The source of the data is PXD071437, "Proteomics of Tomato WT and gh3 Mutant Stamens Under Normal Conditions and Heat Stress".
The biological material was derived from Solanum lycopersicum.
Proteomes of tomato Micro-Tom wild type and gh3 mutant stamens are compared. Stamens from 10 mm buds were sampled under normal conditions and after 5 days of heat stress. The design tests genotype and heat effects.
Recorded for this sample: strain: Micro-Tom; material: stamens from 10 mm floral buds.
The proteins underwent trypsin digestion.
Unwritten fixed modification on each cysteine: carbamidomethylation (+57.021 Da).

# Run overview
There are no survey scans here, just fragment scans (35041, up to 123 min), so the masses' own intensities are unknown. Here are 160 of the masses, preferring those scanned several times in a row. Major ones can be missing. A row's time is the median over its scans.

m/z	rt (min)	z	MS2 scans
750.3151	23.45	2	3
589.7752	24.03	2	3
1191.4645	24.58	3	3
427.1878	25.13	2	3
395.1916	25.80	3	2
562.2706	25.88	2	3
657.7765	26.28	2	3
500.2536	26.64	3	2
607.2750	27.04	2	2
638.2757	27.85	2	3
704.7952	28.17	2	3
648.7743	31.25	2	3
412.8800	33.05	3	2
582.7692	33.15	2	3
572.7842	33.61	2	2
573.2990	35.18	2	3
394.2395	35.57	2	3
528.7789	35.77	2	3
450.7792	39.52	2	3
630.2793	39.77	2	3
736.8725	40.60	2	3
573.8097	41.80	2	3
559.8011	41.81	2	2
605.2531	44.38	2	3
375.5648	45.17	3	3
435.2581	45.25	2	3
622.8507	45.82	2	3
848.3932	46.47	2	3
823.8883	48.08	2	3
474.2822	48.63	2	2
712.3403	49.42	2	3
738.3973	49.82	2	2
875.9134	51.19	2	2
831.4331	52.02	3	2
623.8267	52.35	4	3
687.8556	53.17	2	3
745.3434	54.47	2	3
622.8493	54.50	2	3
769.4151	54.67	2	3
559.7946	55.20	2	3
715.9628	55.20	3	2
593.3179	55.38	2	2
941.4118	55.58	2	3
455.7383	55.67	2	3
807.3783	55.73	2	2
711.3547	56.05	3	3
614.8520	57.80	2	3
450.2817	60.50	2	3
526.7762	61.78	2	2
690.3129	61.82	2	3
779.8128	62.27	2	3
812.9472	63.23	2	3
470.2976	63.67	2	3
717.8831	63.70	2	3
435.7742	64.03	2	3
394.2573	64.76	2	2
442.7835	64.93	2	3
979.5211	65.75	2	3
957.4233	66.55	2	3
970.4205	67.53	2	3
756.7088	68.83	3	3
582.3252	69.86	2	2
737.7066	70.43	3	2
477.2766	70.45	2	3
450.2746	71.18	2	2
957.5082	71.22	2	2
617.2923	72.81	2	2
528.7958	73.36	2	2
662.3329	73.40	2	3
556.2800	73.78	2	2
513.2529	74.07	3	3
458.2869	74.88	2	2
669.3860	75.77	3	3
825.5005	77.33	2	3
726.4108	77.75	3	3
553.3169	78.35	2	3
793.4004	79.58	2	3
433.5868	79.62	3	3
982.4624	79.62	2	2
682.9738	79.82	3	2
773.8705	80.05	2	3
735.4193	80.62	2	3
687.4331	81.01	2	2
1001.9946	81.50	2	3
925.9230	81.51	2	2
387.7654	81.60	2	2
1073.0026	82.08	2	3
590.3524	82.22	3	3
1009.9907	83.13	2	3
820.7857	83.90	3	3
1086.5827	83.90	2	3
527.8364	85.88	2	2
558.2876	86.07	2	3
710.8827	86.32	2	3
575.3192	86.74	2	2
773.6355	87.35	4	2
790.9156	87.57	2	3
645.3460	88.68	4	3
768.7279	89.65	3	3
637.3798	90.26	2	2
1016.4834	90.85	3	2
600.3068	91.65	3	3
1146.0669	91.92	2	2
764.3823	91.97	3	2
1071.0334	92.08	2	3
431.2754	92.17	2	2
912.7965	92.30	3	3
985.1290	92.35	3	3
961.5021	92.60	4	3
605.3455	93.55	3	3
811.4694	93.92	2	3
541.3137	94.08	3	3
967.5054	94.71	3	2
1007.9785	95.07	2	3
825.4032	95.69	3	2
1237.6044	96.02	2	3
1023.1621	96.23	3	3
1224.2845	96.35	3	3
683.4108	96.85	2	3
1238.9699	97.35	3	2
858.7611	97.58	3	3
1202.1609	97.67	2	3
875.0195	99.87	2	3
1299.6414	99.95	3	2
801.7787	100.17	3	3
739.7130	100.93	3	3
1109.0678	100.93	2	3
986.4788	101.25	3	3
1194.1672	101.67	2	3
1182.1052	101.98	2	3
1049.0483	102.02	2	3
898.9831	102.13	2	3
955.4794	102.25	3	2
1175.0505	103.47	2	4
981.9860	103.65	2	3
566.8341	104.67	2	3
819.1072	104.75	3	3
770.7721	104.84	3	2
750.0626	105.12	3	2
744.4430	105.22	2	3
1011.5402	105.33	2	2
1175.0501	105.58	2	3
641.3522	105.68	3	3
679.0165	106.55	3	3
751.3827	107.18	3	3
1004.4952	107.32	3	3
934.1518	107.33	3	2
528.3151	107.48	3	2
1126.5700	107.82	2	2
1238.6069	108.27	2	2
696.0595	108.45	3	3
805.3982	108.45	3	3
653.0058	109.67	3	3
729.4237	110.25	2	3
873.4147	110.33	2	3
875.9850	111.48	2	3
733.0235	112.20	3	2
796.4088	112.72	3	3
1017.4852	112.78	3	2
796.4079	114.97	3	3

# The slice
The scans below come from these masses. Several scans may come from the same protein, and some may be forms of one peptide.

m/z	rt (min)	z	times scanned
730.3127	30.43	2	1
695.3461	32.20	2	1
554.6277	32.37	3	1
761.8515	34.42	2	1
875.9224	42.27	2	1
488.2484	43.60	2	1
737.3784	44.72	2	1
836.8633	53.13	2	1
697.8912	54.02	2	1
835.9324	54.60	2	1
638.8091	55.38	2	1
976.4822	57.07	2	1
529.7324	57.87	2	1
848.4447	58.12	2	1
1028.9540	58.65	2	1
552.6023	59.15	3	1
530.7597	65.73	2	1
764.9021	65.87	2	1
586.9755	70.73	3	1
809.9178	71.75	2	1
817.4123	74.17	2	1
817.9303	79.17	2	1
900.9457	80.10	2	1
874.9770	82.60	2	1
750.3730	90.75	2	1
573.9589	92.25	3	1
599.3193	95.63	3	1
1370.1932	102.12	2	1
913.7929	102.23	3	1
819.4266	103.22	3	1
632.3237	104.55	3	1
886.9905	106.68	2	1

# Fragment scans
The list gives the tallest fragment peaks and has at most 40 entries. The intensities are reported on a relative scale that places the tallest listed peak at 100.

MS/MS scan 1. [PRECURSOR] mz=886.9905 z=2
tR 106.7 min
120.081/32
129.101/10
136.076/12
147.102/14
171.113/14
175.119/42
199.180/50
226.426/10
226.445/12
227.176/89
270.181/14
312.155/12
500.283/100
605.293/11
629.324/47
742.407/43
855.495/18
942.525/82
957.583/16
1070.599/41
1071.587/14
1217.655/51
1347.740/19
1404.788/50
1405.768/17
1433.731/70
Leading candidate: LLISEFQSLIEPIDR, 99%
Source protein: Quinolinate synthase, chloroplastic (LOC101246910, A0A3Q7FPY3)
Annotated peaks: y1 175.119, y4 500.283, y5 629.324, y6 742.407, y7 855.495, y8 942.525, y10 1217.655, y12 1433.731, b2 227.176, a2 199.180, F immonium 120.081

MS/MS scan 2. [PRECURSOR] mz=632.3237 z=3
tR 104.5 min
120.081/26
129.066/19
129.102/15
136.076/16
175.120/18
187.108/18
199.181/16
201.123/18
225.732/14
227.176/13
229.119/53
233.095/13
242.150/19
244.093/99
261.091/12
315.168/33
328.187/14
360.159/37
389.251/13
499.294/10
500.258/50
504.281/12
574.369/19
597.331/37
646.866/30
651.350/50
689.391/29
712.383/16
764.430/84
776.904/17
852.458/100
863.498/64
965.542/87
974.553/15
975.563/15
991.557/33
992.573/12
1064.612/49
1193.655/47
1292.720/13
Leading candidate: AGDVEMVEVIYDKLTGR, 99%
Source protein: RRM domain-containing protein (A0A3Q7ISK0)
Annotated peaks: y1 175.120, y5 574.369, y6 689.391, y7 852.458, y8 965.542, y9 1064.612, y10 1193.655, y10 2+ 597.331, y11 1292.720, y11 2+ 646.866, y12 2+ 712.383, y13 2+ 776.904, b2 129.066, b3 244.093, int. VE-CO 201.123, int. VE 229.119, int. EM-CO 233.095, int. EM 261.091, int. VEV 328.187, int. VEM 360.159, Y immonium 136.076

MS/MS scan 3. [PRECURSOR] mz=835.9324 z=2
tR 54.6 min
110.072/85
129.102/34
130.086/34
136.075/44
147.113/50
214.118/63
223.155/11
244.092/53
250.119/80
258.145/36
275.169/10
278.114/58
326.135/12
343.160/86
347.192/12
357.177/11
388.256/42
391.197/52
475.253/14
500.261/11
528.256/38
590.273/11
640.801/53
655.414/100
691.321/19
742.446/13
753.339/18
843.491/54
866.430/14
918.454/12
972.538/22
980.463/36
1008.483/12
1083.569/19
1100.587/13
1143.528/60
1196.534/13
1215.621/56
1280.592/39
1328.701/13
Leading candidate: VNELDQETSPGILQK, 99%
Source protein: TATA element modulatory factor 1 TATA binding domain-containing protein (LOC101249736, A0A3Q7HSV3)
Annotated peaks: y1 147.113, y2 275.169, y3 388.256, y6 655.414, y7 742.446, y8 843.491, y9 972.538, y10 1100.587, y11 1215.621, y12 1328.701, b2 214.118, b3 343.160, y1-H2O 129.102, y1-NH3 130.086, y2-NH3 258.145, y10-NH3 1083.569, b3-NH3 326.135, int. NE 244.092, int. NEL 357.177

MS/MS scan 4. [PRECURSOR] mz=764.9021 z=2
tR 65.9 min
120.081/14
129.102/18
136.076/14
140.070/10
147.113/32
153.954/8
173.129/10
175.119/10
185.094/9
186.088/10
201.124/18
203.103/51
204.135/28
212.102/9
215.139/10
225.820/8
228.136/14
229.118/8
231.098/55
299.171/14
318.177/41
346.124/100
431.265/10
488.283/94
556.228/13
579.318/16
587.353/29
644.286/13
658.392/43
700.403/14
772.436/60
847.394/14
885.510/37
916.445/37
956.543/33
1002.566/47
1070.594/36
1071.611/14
Leading candidate: TEDLNALNAVGLNGK, 99%
Source protein: Quinolinate synthase, chloroplastic (LOC101246910, A0A3Q7FPY3)
Annotated peaks: y1 147.113, y2 204.135, y3 318.177, y4 431.265, y5 488.283, y6 587.353, y7 658.392, y8 772.436, y9 885.510, y10 956.543, y11 1070.594, b2 231.098, b3 346.124, b6 644.286, y1-H2O 129.102, b5-NH3 556.228, a2 203.103, int. NA 186.088, int. DL-CO 201.124, int. LN 228.136, int. DL 229.118, int. LNA 299.171

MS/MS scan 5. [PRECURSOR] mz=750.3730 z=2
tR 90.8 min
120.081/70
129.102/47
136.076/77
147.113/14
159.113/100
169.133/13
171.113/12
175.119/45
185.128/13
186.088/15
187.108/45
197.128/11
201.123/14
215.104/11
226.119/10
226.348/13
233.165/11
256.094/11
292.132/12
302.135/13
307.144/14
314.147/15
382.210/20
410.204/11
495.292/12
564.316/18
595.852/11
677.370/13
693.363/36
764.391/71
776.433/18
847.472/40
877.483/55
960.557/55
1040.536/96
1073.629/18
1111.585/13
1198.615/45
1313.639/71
Leading candidate: SVDSAYLAELFER, 99%
Source protein: RRM domain-containing protein (A0A3Q7ISK0)
Annotated peaks: y1 175.119, y4 564.316, y5 693.363, y6 764.391, y7 877.483, y8 1040.536, y9 1111.585, y10 1198.615, y11 1313.639, b2 187.108, b3 302.135, a2 159.113, int. LA 185.128, int. VD 215.104, F immonium 120.081, Y immonium 136.076

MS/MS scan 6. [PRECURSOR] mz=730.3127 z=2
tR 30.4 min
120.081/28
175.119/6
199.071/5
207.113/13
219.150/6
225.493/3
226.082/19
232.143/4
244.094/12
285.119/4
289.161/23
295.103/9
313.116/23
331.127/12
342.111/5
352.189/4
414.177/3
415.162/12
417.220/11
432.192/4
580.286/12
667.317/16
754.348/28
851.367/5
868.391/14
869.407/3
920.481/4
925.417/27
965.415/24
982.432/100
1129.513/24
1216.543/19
Leading candidate: ENSFGGNSSYQGGR, 99%
Source protein: RRM domain-containing protein (A0A3Q7ISK0)
Annotated peaks: y1 175.119, y2 232.143, y3 289.161, y4 417.220, y5 580.286, y6 667.317, y7 754.348, y8 868.391, y9 925.417, y10 982.432, y11 1129.513, y12 1216.543, b2 244.094, b3 331.127, y8-NH3 851.367, y10-NH3 965.415, b2-H2O 226.082, b3-H2O 313.116, F immonium 120.081

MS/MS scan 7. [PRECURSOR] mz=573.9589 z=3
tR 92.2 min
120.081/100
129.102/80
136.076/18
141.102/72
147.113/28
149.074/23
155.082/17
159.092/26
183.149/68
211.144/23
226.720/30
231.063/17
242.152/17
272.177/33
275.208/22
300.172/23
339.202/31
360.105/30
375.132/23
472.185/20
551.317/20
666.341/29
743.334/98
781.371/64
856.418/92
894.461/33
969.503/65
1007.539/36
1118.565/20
Leading candidate: MQDPLQLIDDEFKK, 99%
Source protein: Uncharacterized protein (LOC101255117, A0A3Q7HAN1)
Annotated peaks: y1 147.113, y2 275.208, y4 551.317, y5 666.341, y6 781.371, y7 894.461, y8 1007.539, b3 375.132, b4 472.185, y1-H2O 129.102, y9-NH3 1118.565, int. PLQ 339.202, int. DDE 360.105, F immonium 120.081

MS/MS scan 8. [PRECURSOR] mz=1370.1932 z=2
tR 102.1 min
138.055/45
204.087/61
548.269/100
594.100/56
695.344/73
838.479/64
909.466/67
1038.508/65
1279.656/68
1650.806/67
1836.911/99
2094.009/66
Leading candidate: VYVGNLAWSVDQQQLETLFSEQGK, 90%
Source protein: RRM domain-containing protein (A0A3Q7ISK0)
Annotated peaks: y5 548.269, y6 695.344, y8 909.466, y9 1038.508, y11 1279.656, y14 1650.806, y16 1836.911, y18 2094.009

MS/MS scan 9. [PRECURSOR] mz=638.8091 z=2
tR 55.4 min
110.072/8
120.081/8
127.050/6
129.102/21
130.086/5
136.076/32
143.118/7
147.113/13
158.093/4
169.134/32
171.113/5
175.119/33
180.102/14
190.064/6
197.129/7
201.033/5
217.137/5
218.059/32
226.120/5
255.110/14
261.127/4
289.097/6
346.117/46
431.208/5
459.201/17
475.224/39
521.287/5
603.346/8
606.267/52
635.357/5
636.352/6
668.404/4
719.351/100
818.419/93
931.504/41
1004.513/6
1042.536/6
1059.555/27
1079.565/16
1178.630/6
Leading candidate: GCQLVLMGNER, 99%
Source protein: Uncharacterized protein (LOC101255117, A0A3Q7HAN1)
Annotated peaks: y1 175.119, y4 475.224, y5 606.267, y6 719.351, y7 818.419, y8 931.504, y9 1059.555, b2 218.059, b3 346.117, b4 459.201, y1-NH3 158.093, y9-NH3 1042.536, a2 190.064, a4 431.208, int. CQ 289.097

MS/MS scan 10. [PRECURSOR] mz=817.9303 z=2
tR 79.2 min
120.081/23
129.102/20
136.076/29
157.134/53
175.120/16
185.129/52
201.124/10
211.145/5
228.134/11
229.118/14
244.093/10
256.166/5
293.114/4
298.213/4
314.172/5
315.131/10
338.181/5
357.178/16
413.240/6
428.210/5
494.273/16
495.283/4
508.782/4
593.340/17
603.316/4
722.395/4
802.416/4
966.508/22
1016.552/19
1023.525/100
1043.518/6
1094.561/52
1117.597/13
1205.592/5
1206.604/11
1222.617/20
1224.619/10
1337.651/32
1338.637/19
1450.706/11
Leading candidate: AILDQAGFPEVGVYR, 99%
Source protein: Quinolinate synthase, chloroplastic (LOC101246910, A0A3Q7FPY3)
Annotated peaks: y1 175.120, y2 338.181, y4 494.273, y5 593.340, y8 966.508, y9 1023.525, y10 1094.561, y11 1222.617, y12 1337.651, b2 185.129, b3 298.213, b4 413.240, y7-NH3 802.416, y11-NH3 1205.592, a2 157.134, int. LD-CO 201.124, int. LD 229.118, int. DQ 244.093, int. VGV 256.166, int. DQA 315.131, int. LDQ 357.178, F immonium 120.081, Y immonium 136.076

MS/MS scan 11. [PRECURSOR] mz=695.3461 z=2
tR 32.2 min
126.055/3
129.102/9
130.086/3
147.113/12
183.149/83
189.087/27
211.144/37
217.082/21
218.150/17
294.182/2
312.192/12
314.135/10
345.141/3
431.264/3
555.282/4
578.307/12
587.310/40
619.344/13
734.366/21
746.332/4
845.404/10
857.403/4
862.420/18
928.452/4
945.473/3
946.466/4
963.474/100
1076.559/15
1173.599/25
Leading candidate: SEPITQDSTNVAK, 99%
Source protein: BSD domain-containing protein (A0A3Q7I6U8)
Annotated peaks: y1 147.113, y2 218.150, y4 431.264, y6 619.344, y7 734.366, y8 862.420, y9 963.474, y10 1076.559, y11 1173.599, y11 2+ 587.310, b2 217.082, b3 314.135, y1-H2O 129.102, y1-NH3 130.086, y8-NH3 845.404, y9-H2O 945.473, y11-H2O 2+ 578.307, a2 189.087, int. PI-CO 183.149, int. PI 211.144, int. PIT-H2O 294.182, int. PIT 312.192, int. TQD 345.141, int. PITQD 555.282

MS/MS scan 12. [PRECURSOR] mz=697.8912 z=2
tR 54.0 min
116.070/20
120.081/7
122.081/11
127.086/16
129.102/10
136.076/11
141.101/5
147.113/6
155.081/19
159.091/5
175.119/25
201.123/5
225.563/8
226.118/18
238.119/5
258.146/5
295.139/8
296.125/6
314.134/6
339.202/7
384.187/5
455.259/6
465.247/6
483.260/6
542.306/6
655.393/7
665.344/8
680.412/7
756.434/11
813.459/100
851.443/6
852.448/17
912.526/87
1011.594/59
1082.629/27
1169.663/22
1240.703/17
Leading candidate: GPASAVVGTIQAPAR, 99%
Source protein: Large ribosomal subunit protein uL10c (LOC101256669, A0A3Q7FYW1)
Annotated peaks: y1 175.119, y5 542.306, y6 655.393, y7 756.434, y8 813.459, y9 912.526, y10 1011.594, y11 1082.629, y12 1169.663, y13 1240.703, b2 155.081, b3 226.118, b5 384.187, b6 483.260, b4-H2O 295.139, b6-H2O 465.247, a2 127.086, a6 455.259, int. SAV 258.146

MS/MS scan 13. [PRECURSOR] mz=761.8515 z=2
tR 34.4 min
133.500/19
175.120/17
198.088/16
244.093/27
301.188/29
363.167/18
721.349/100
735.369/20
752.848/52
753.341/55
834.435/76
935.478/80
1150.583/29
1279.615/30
Leading candidate: QDESQTISSASVDR, 90%
Source protein: BSD domain-containing protein (A0A3Q7I6U8)
Annotated peaks: y1 175.120, y7 721.349, y8 834.435, y9 935.478, y11 1150.583, y12 1279.615, b2 244.093, p-H2O 2+ 752.848, p-NH3 2+ 753.341

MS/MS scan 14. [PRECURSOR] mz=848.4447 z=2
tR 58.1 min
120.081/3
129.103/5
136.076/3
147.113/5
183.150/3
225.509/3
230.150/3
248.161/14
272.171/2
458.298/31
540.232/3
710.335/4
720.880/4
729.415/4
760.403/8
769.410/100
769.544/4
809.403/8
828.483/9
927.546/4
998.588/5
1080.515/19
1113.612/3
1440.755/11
Leading candidate: no reliable match

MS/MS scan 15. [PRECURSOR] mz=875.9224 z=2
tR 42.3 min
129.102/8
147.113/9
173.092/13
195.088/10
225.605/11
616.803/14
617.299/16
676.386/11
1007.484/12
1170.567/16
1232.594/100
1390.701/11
Leading candidate: ATSTSAPQSEDSDILTK, 90%
Source protein: RNA helicase (A0A3Q7FTZ2)
Annotated peaks: y1 147.113, y6 676.386, y9 1007.484, y11 1232.594, y11 2+ 616.803, b2 173.092, y1-H2O 129.102, y11 2+ M+1 617.299

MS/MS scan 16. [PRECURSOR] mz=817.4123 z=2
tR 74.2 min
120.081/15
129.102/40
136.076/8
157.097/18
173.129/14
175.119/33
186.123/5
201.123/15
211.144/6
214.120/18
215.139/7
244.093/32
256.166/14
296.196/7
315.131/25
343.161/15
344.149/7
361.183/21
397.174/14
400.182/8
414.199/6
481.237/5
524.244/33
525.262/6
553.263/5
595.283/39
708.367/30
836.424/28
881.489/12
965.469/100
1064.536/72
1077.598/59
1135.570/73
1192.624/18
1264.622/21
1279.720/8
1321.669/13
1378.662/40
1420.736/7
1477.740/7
Leading candidate: GVVNEAVEQIAYADR, 99%
Source protein: RNA helicase (A0A3Q7FTZ2)
Annotated peaks: y1 175.119, y3 361.183, y4 524.244, y5 595.283, y6 708.367, y7 836.424, y8 965.469, y9 1064.536, y10 1135.570, y11 1264.622, y12 1378.662, y13 1477.740, b2 157.097, b3 256.166, b5-H2O 481.237, b6-NH3 553.263, a2 129.102, int. VN-CO 186.123, int. VN 214.120, int. NE 244.093, int. NEA 315.131, int. VNE 343.161, int. VNEA 414.199, Y immonium 136.076
Likely co-fragmented peptide: LTVEDPVTVEYITR (2+, m/z 817.93): b2 215.139, y9 1077.598, y10 1192.624, y11 1321.669, y12 1420.736

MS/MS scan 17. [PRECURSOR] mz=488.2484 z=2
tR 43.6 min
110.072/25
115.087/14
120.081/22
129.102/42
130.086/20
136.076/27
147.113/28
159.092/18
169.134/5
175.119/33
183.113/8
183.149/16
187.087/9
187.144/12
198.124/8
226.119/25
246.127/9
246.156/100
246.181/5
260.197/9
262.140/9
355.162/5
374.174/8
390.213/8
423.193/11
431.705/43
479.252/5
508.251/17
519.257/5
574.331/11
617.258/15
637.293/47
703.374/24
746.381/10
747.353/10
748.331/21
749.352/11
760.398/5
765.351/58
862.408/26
Leading candidate: LPQEFDAR, 99%
Source protein: Peptidase C1A papain C-terminal domain-containing protein (A0A3Q7F171)
Annotated peaks: y1 175.119, y2 246.156, y4 508.251, y5 637.293, y6 765.351, y7 862.408, y7 2+ 431.705, y6-NH3 748.331, y6-H2O 2+ 374.174, y7-NH3 2+ 423.193, a2 183.149, int. PQ-CO 198.124, int. PQ 226.119, int. PQE 355.162, int. PQEFD 617.258, F immonium 120.081

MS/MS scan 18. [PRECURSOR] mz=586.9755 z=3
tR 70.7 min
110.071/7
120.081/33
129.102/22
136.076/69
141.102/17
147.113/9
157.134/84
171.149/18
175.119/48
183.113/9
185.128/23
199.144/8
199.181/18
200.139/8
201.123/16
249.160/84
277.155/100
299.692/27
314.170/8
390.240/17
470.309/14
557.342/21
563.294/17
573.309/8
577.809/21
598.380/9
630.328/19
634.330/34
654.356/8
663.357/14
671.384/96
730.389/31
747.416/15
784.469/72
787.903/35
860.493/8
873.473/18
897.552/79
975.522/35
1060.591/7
Leading candidate: AIDSLNGFDLDGRPIR, 90%
Source protein: a variant or close relative of RRM domain-containing protein (A0A3Q7ISK0)
Annotated peaks: y1 175.119, y5 598.380, y5 2+ 299.692, y10 2+ 573.309, y11 2+ 630.328, y13 2+ 730.389, y14 2+ 787.903, y15 3+ 563.294, b2 185.128, a2 157.134, F immonium 120.081
Likely co-fragmented peptide: LYLINSPVVR (2+, m/z 587.35): b2 277.155, b3 390.240, y4 470.309, y5 557.342, y6 671.384, y7 784.469, y8 897.552

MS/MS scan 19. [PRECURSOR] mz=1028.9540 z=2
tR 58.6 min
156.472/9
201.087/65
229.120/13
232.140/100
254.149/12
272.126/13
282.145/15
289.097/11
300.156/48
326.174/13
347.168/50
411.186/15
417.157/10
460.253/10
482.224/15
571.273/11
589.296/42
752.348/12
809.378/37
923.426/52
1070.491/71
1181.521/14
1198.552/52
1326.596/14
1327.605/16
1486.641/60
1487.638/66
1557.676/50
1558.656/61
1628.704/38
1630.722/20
Leading candidate: EAVEAACQQFNGYEIDGR, 99%
Source protein: RRM domain-containing protein (A0A3Q7ISK0)
Annotated peaks: y2 232.140, y3 347.168, y4 460.253, y5 589.296, y6 752.348, y7 809.378, y8 923.426, y9 1070.491, y10 1198.552, y11 1326.596, y12 1486.641, y13 1557.676, y14 1628.704, b2 201.087, b3 300.156, b6 571.273, y10-NH3 1181.521, b3-H2O 282.145, b4-H2O 411.186, b5-H2O 482.224, int. VE 229.120, int. EAA 272.126, int. CQ 289.097, int. CQQ 417.157, y11 M+1 1327.605, y12 M+1 1487.638

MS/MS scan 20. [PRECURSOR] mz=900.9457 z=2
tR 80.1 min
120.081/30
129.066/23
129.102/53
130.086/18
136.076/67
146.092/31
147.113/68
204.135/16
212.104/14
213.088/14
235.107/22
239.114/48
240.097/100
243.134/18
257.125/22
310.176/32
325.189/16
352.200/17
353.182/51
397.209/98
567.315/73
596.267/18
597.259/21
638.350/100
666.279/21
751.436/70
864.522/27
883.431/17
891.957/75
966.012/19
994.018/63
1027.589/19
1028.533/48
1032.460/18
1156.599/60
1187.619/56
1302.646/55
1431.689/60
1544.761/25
Leading candidate: QQLEDCYLLAGISYK, 99%
Source protein: Large ribosomal subunit protein uL10c (LOC101256669, A0A3Q7FYW1)
Annotated peaks: y1 147.113, y2 310.176, y3 397.209, y5 567.315, y6 638.350, y7 751.436, y8 864.522, y9 1027.589, y10 1187.619, y11 1302.646, y12 1431.689, y13 1544.761, b2 257.125, y1-H2O 129.102, y1-NH3 130.086, b2-H2O 239.114, b2-NH3 240.097, b3-H2O 352.200, b3-NH3 353.182, b5-H2O 596.267, b5-NH3 597.259, b8-H2O 1032.460, int. AG 129.066, int. LE 243.134, Y immonium 136.076

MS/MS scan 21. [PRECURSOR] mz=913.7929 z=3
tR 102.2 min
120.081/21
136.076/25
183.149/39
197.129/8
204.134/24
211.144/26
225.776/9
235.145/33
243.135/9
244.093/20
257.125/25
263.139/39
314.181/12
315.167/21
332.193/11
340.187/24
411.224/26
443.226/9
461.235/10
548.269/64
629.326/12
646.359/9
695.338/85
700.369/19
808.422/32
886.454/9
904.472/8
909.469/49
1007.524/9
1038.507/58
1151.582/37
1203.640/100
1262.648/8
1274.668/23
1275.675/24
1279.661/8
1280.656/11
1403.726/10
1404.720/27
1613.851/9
The same neutral mass as scan 8, in a different charge state and at about the same time. Recurring here: that scan's y5, y6, y8, y9 and y11.
Leading candidate: VYVGNLAWSVDQQQLETLFSEQGK, 99%
Source protein: RRM domain-containing protein (A0A3Q7ISK0)
Annotated peaks: y2 204.134, y3 332.193, y4 461.235, y5 548.269, y6 695.338, y7 808.422, y8 909.469, y9 1038.507, y11 1279.661, b2 263.139, b6 646.359, y3-H2O 314.181, y3-NH3 315.167, y4-H2O 443.226, b6-NH3 629.326, b7-NH3 700.369, b8-NH3 886.454, a2 235.145, int. LE 243.135, int. DQ 244.093, int. QQ 257.125, F immonium 120.081, Y immonium 136.076, y11 M+1 1280.656

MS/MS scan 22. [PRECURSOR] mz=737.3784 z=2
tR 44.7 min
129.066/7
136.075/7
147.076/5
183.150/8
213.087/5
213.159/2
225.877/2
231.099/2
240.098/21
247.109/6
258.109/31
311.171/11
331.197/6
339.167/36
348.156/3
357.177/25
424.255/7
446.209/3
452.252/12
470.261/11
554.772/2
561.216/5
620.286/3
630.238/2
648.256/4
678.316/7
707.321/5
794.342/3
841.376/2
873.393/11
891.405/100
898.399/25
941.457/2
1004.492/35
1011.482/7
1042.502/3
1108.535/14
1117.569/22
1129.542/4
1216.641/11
Leading candidate: EQVIM(+15.99)HHLTGHR, 30%; alternatively EVQIM(+15.99)HHLTGHR, 30%
These differ by one swap of neighbours.
Annotated peaks (best match): y9 1117.569, y10 1216.641, b2 258.109, b3 357.177, b4 470.261, b7 891.405, b7 2+ 446.209, b8 1004.492, b2-H2O 240.098, b3-H2O 339.167, b4-H2O 452.252, b7-H2O 873.393, int. VI 213.159

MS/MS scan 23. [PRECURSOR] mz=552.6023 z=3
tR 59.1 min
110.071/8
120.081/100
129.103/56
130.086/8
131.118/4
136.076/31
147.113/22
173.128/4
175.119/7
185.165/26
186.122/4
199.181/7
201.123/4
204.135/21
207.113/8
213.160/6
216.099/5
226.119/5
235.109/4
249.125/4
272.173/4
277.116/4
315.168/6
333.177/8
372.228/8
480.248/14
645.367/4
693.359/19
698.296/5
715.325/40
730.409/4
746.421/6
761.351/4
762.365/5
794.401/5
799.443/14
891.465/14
Leading candidate: KLEDNDFTGGVFEGK, 99%
Source protein: Large ribosomal subunit protein uL10c (LOC101256669, A0A3Q7FYW1)
Annotated peaks: y1 147.113, y2 204.135, y3 333.177, y4 480.248, y7 693.359, y8 794.401, b6 715.325, y1-H2O 129.103, y1-NH3 130.086, y2-H2O 186.122, y3-H2O 315.168, b6-NH3 698.296, int. TGG 216.099, int. FT 249.125, int. FE 277.116, F immonium 120.081

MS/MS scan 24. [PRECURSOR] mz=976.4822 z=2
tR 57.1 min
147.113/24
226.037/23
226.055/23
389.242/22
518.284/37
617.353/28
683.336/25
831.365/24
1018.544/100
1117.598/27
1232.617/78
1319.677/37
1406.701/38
Leading candidate: LSSGSNSSDVTNSVVELEK, 90%
Source protein: TATA element modulatory factor 1 TATA binding domain-containing protein (LOC101249736, A0A3Q7HSV3)
Annotated peaks: y1 147.113, y3 389.242, y4 518.284, y5 617.353, y9 1018.544, y10 1117.598, y12 1319.677, y13 1406.701

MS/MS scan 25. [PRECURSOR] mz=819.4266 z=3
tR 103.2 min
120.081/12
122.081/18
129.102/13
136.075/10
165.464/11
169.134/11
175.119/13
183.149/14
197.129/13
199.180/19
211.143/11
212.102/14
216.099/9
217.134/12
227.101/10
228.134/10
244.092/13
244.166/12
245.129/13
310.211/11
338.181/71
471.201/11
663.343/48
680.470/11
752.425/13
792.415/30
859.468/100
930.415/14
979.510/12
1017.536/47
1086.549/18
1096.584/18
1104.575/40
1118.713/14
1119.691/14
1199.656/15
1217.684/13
Leading candidate: unassigned

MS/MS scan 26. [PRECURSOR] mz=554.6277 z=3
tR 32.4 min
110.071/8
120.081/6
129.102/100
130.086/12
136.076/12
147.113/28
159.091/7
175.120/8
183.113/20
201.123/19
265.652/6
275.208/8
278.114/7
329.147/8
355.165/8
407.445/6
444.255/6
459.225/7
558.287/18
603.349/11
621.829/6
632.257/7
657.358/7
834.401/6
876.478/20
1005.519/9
Leading candidate: GKEGSVVESSVNDVKK, 90%
Source protein: BSD domain-containing protein (A0A3Q7I6U8)
Annotated peaks: y1 147.113, y2 275.208, y5 603.349, y8 876.478, y9 1005.519, b5 459.225, b6 558.287, b7 657.358, y1-H2O 129.102, y1-NH3 130.086, b4-NH3 355.165, int. VND 329.147

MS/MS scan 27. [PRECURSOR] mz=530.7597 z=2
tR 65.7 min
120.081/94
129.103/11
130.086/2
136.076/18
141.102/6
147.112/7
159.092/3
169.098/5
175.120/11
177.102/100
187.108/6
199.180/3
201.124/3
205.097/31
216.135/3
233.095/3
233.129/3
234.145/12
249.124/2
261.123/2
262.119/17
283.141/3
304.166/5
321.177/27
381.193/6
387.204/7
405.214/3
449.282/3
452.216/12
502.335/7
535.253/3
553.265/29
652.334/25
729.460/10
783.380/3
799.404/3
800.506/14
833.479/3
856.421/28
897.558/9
Leading candidate: GFGFVTMSSK, 99%
Source protein: RRM domain-containing protein (A0A3Q7ISK0)
Annotated peaks: y1 147.112, y2 234.145, y3 321.177, y4 452.216, y5 553.265, y6 652.334, y7 799.404, y8 856.421, b2 205.097, b3 262.119, y1-H2O 129.103, y1-NH3 130.086, y2-H2O 216.135, y5-H2O 535.253, a2 177.102, int. VT 201.124, int. TM 233.095, int. GFV 304.166, int. GFVT 405.214, F immonium 120.081

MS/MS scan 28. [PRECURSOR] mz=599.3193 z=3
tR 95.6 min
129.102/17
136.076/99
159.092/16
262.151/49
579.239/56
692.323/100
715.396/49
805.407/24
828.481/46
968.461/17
Leading candidate: KDLASTVIYLISDDSR, 90%
Source protein: Uncharacterized protein (LOC101255117, A0A3Q7HAN1)
Annotated peaks: y2 262.151, y5 579.239, y6 692.323, y7 805.407, y8 968.461, b7 715.396, b8 828.481, Y immonium 136.076

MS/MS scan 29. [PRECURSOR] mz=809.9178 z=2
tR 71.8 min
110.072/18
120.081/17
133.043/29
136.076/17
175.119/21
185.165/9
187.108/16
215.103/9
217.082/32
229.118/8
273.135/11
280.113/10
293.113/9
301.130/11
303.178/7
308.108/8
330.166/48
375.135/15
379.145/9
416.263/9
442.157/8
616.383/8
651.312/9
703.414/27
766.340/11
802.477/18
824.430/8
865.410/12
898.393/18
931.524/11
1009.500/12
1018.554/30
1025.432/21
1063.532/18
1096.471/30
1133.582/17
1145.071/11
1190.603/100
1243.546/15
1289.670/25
Leading candidate: TDLVGDSEVSSLIQR, 99%
Source protein: RNA helicase (A0A3Q7FTZ2)
Annotated peaks: y1 175.119, y2 303.178, y3 416.263, y5 616.383, y6 703.414, y7 802.477, y8 931.524, y9 1018.554, y10 1133.582, y11 1190.603, y12 1289.670, b2 217.082, b3 330.166, int. VS 187.108, int. DL 229.118

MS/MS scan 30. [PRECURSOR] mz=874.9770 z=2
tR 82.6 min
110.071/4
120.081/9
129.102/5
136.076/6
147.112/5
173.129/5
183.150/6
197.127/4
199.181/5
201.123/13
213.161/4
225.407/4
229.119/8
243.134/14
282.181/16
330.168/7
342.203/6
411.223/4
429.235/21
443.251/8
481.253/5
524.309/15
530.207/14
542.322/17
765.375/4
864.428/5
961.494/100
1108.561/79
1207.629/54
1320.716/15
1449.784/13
Leading candidate: VTVEIVFPVSSESVTR, 99%
Source protein: Quinolinate synthase, chloroplastic (LOC101246910, A0A3Q7FPY3)
Annotated peaks: y7 765.375, y9 961.494, y9 2+ 481.253, y10 1108.561, y11 1207.629, y12 1320.716, b2 201.123, b4 429.235, b5 542.322, b3-H2O 282.181, b4-H2O 411.223, b5-H2O 524.309, a2 173.129, int. PV 197.127, int. IV 213.161, int. VE 229.119, int. EI 243.134, int. TVE 330.168, int. VEI 342.203, int. TVEI 443.251, F immonium 120.081

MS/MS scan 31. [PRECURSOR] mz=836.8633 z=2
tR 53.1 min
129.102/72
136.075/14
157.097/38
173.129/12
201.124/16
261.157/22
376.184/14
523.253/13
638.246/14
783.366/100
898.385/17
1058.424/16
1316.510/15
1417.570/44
Leading candidate: GVVTEECDPYFDNK, 99%
Source protein: Peptidase C1A papain C-terminal domain-containing protein (A0A3Q7F171)
Annotated peaks: y2 261.157, y3 376.184, y4 523.253, y6 783.366, y7 898.385, y8 1058.424, y10 1316.510, y11 1417.570, b2 157.097, a2 129.102, int. VT-CO 173.129, int. VT 201.124, Y immonium 136.075

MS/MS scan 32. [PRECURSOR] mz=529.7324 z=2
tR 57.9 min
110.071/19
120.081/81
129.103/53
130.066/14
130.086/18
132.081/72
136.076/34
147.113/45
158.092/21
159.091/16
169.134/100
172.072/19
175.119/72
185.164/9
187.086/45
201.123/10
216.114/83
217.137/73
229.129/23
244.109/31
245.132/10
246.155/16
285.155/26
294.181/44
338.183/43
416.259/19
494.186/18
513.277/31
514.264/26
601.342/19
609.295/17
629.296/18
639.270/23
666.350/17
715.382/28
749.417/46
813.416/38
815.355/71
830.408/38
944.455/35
Leading candidate: GWGEDGYFK, 99%
Source protein: a variant or close relative of Peptidase C1A papain C-terminal domain-containing protein (A0A3Q7F171)
Annotated peaks: y1 147.113, y2 294.181, y4 514.264, y5 629.296, y7 815.355, b2 244.109, y1-H2O 129.103, y1-NH3 130.086, a2 216.114, F immonium 120.081, Y immonium 136.076, W immonium 159.091

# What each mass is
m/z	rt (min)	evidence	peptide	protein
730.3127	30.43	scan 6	ENSFGGNSSYQGGR	RRM domain-containing protein (A0A3Q7ISK0)
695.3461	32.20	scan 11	SEPITQDSTNVAK	BSD domain-containing protein (A0A3Q7I6U8)
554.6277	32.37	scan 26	GKEGSVVESSVNDVKK	BSD domain-containing protein (A0A3Q7I6U8)
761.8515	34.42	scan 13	QDESQTISSASVDR	BSD domain-containing protein (A0A3Q7I6U8)
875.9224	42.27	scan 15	ATSTSAPQSEDSDILTK	RNA helicase (A0A3Q7FTZ2)
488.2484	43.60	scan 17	LPQEFDAR	Peptidase C1A papain C-terminal domain-containing protein (A0A3Q7F171)
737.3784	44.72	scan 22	EQVIM(+15.99)HHLTGHR (only a guess)	-
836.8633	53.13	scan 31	GVVTEECDPYFDNK	Peptidase C1A papain C-terminal domain-containing protein (A0A3Q7F171)
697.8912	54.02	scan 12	GPASAVVGTIQAPAR	Large ribosomal subunit protein uL10c (A0A3Q7FYW1)
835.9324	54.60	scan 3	VNELDQETSPGILQK	TATA element modulatory factor 1 TATA binding domain-containing protein (A0A3Q7HSV3)
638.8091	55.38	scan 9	GCQLVLMGNER	Uncharacterized protein (A0A3Q7HAN1)
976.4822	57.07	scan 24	LSSGSNSSDVTNSVVELEK	TATA element modulatory factor 1 TATA binding domain-containing protein (A0A3Q7HSV3)
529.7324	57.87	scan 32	GWGEDGYFK	a variant or close relative of Peptidase C1A papain C-terminal domain-containing protein (A0A3Q7F171)
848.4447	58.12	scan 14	no label	-
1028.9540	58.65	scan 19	EAVEAACQQFNGYEIDGR	RRM domain-containing protein (A0A3Q7ISK0)
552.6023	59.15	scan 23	KLEDNDFTGGVFEGK	Large ribosomal subunit protein uL10c (A0A3Q7FYW1)
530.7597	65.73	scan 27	GFGFVTMSSK	RRM domain-containing protein (A0A3Q7ISK0)
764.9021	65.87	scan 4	TEDLNALNAVGLNGK	Quinolinate synthase, chloroplastic (A0A3Q7FPY3)
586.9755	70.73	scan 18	AIDSLNGFDLDGRPIR	a variant or close relative of RRM domain-containing protein (A0A3Q7ISK0)
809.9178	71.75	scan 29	TDLVGDSEVSSLIQR	RNA helicase (A0A3Q7FTZ2)
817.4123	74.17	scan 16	GVVNEAVEQIAYADR	RNA helicase (A0A3Q7FTZ2)
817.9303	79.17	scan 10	AILDQAGFPEVGVYR	Quinolinate synthase, chloroplastic (A0A3Q7FPY3)
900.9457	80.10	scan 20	QQLEDCYLLAGISYK	Large ribosomal subunit protein uL10c (A0A3Q7FYW1)
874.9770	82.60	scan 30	VTVEIVFPVSSESVTR	Quinolinate synthase, chloroplastic (A0A3Q7FPY3)
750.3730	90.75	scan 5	SVDSAYLAELFER	RRM domain-containing protein (A0A3Q7ISK0)
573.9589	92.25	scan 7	MQDPLQLIDDEFKK	Uncharacterized protein (A0A3Q7HAN1)
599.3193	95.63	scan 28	KDLASTVIYLISDDSR	Uncharacterized protein (A0A3Q7HAN1)
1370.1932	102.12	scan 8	VYVGNLAWSVDQQQLETLFSEQGK	RRM domain-containing protein (A0A3Q7ISK0)
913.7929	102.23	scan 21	VYVGNLAWSVDQQQLETLFSEQGK	RRM domain-containing protein (A0A3Q7ISK0)
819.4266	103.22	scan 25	no label	-
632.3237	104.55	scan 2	AGDVEMVEVIYDKLTGR	RRM domain-containing protein (A0A3Q7ISK0)
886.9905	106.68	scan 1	LLISEFQSLIEPIDR	Quinolinate synthase, chloroplastic (A0A3Q7FPY3)

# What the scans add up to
- Scans 1, 4, 10 and 30: 4 peptides of Quinolinate synthase, chloroplastic (LOC101246910, A0A3Q7FPY3). These scans cover residues 98-112, 191-205, 347-361 and 601-616 of its 741 residues.
- Scans 2, 5, 6, 8, 18, 19, 21 and 27: 7 peptides of RRM domain-containing protein (A0A3Q7ISK0) or of its close relatives.
- Scans 3 and 24: 2 peptides of TATA element modulatory factor 1 TATA binding domain-containing protein (LOC101249736, A0A3Q7HSV3). These scans cover residues 199-213 and 376-394 of its 1009 residues.
- Scans 7, 9 and 28: 3 peptides of Uncharacterized protein (LOC101255117, A0A3Q7HAN1). These scans cover residues 29-39, 100-113 and 227-242 of its 266 residues.
- Scans 11, 13 and 26: 3 peptides of BSD domain-containing protein (A0A3Q7I6U8). These scans cover residues 292-307, 345-357 and 377-390 of its 420 residues.
- Scans 12, 20 and 23: 3 peptides of Large ribosomal subunit protein uL10c (LOC101256669, A0A3Q7FYW1). These scans cover residues 64-78, 151-165 and 194-208 of its 229 residues.
- Scans 15, 16 and 29: 3 peptides of RNA helicase (A0A3Q7FTZ2). These scans cover residues 74-90, 239-253 and 259-273 of its 1016 residues.
- Scans 17, 31 and 32: 3 peptides of Peptidase C1A papain C-terminal domain-containing protein (A0A3Q7F171) or of its close relatives.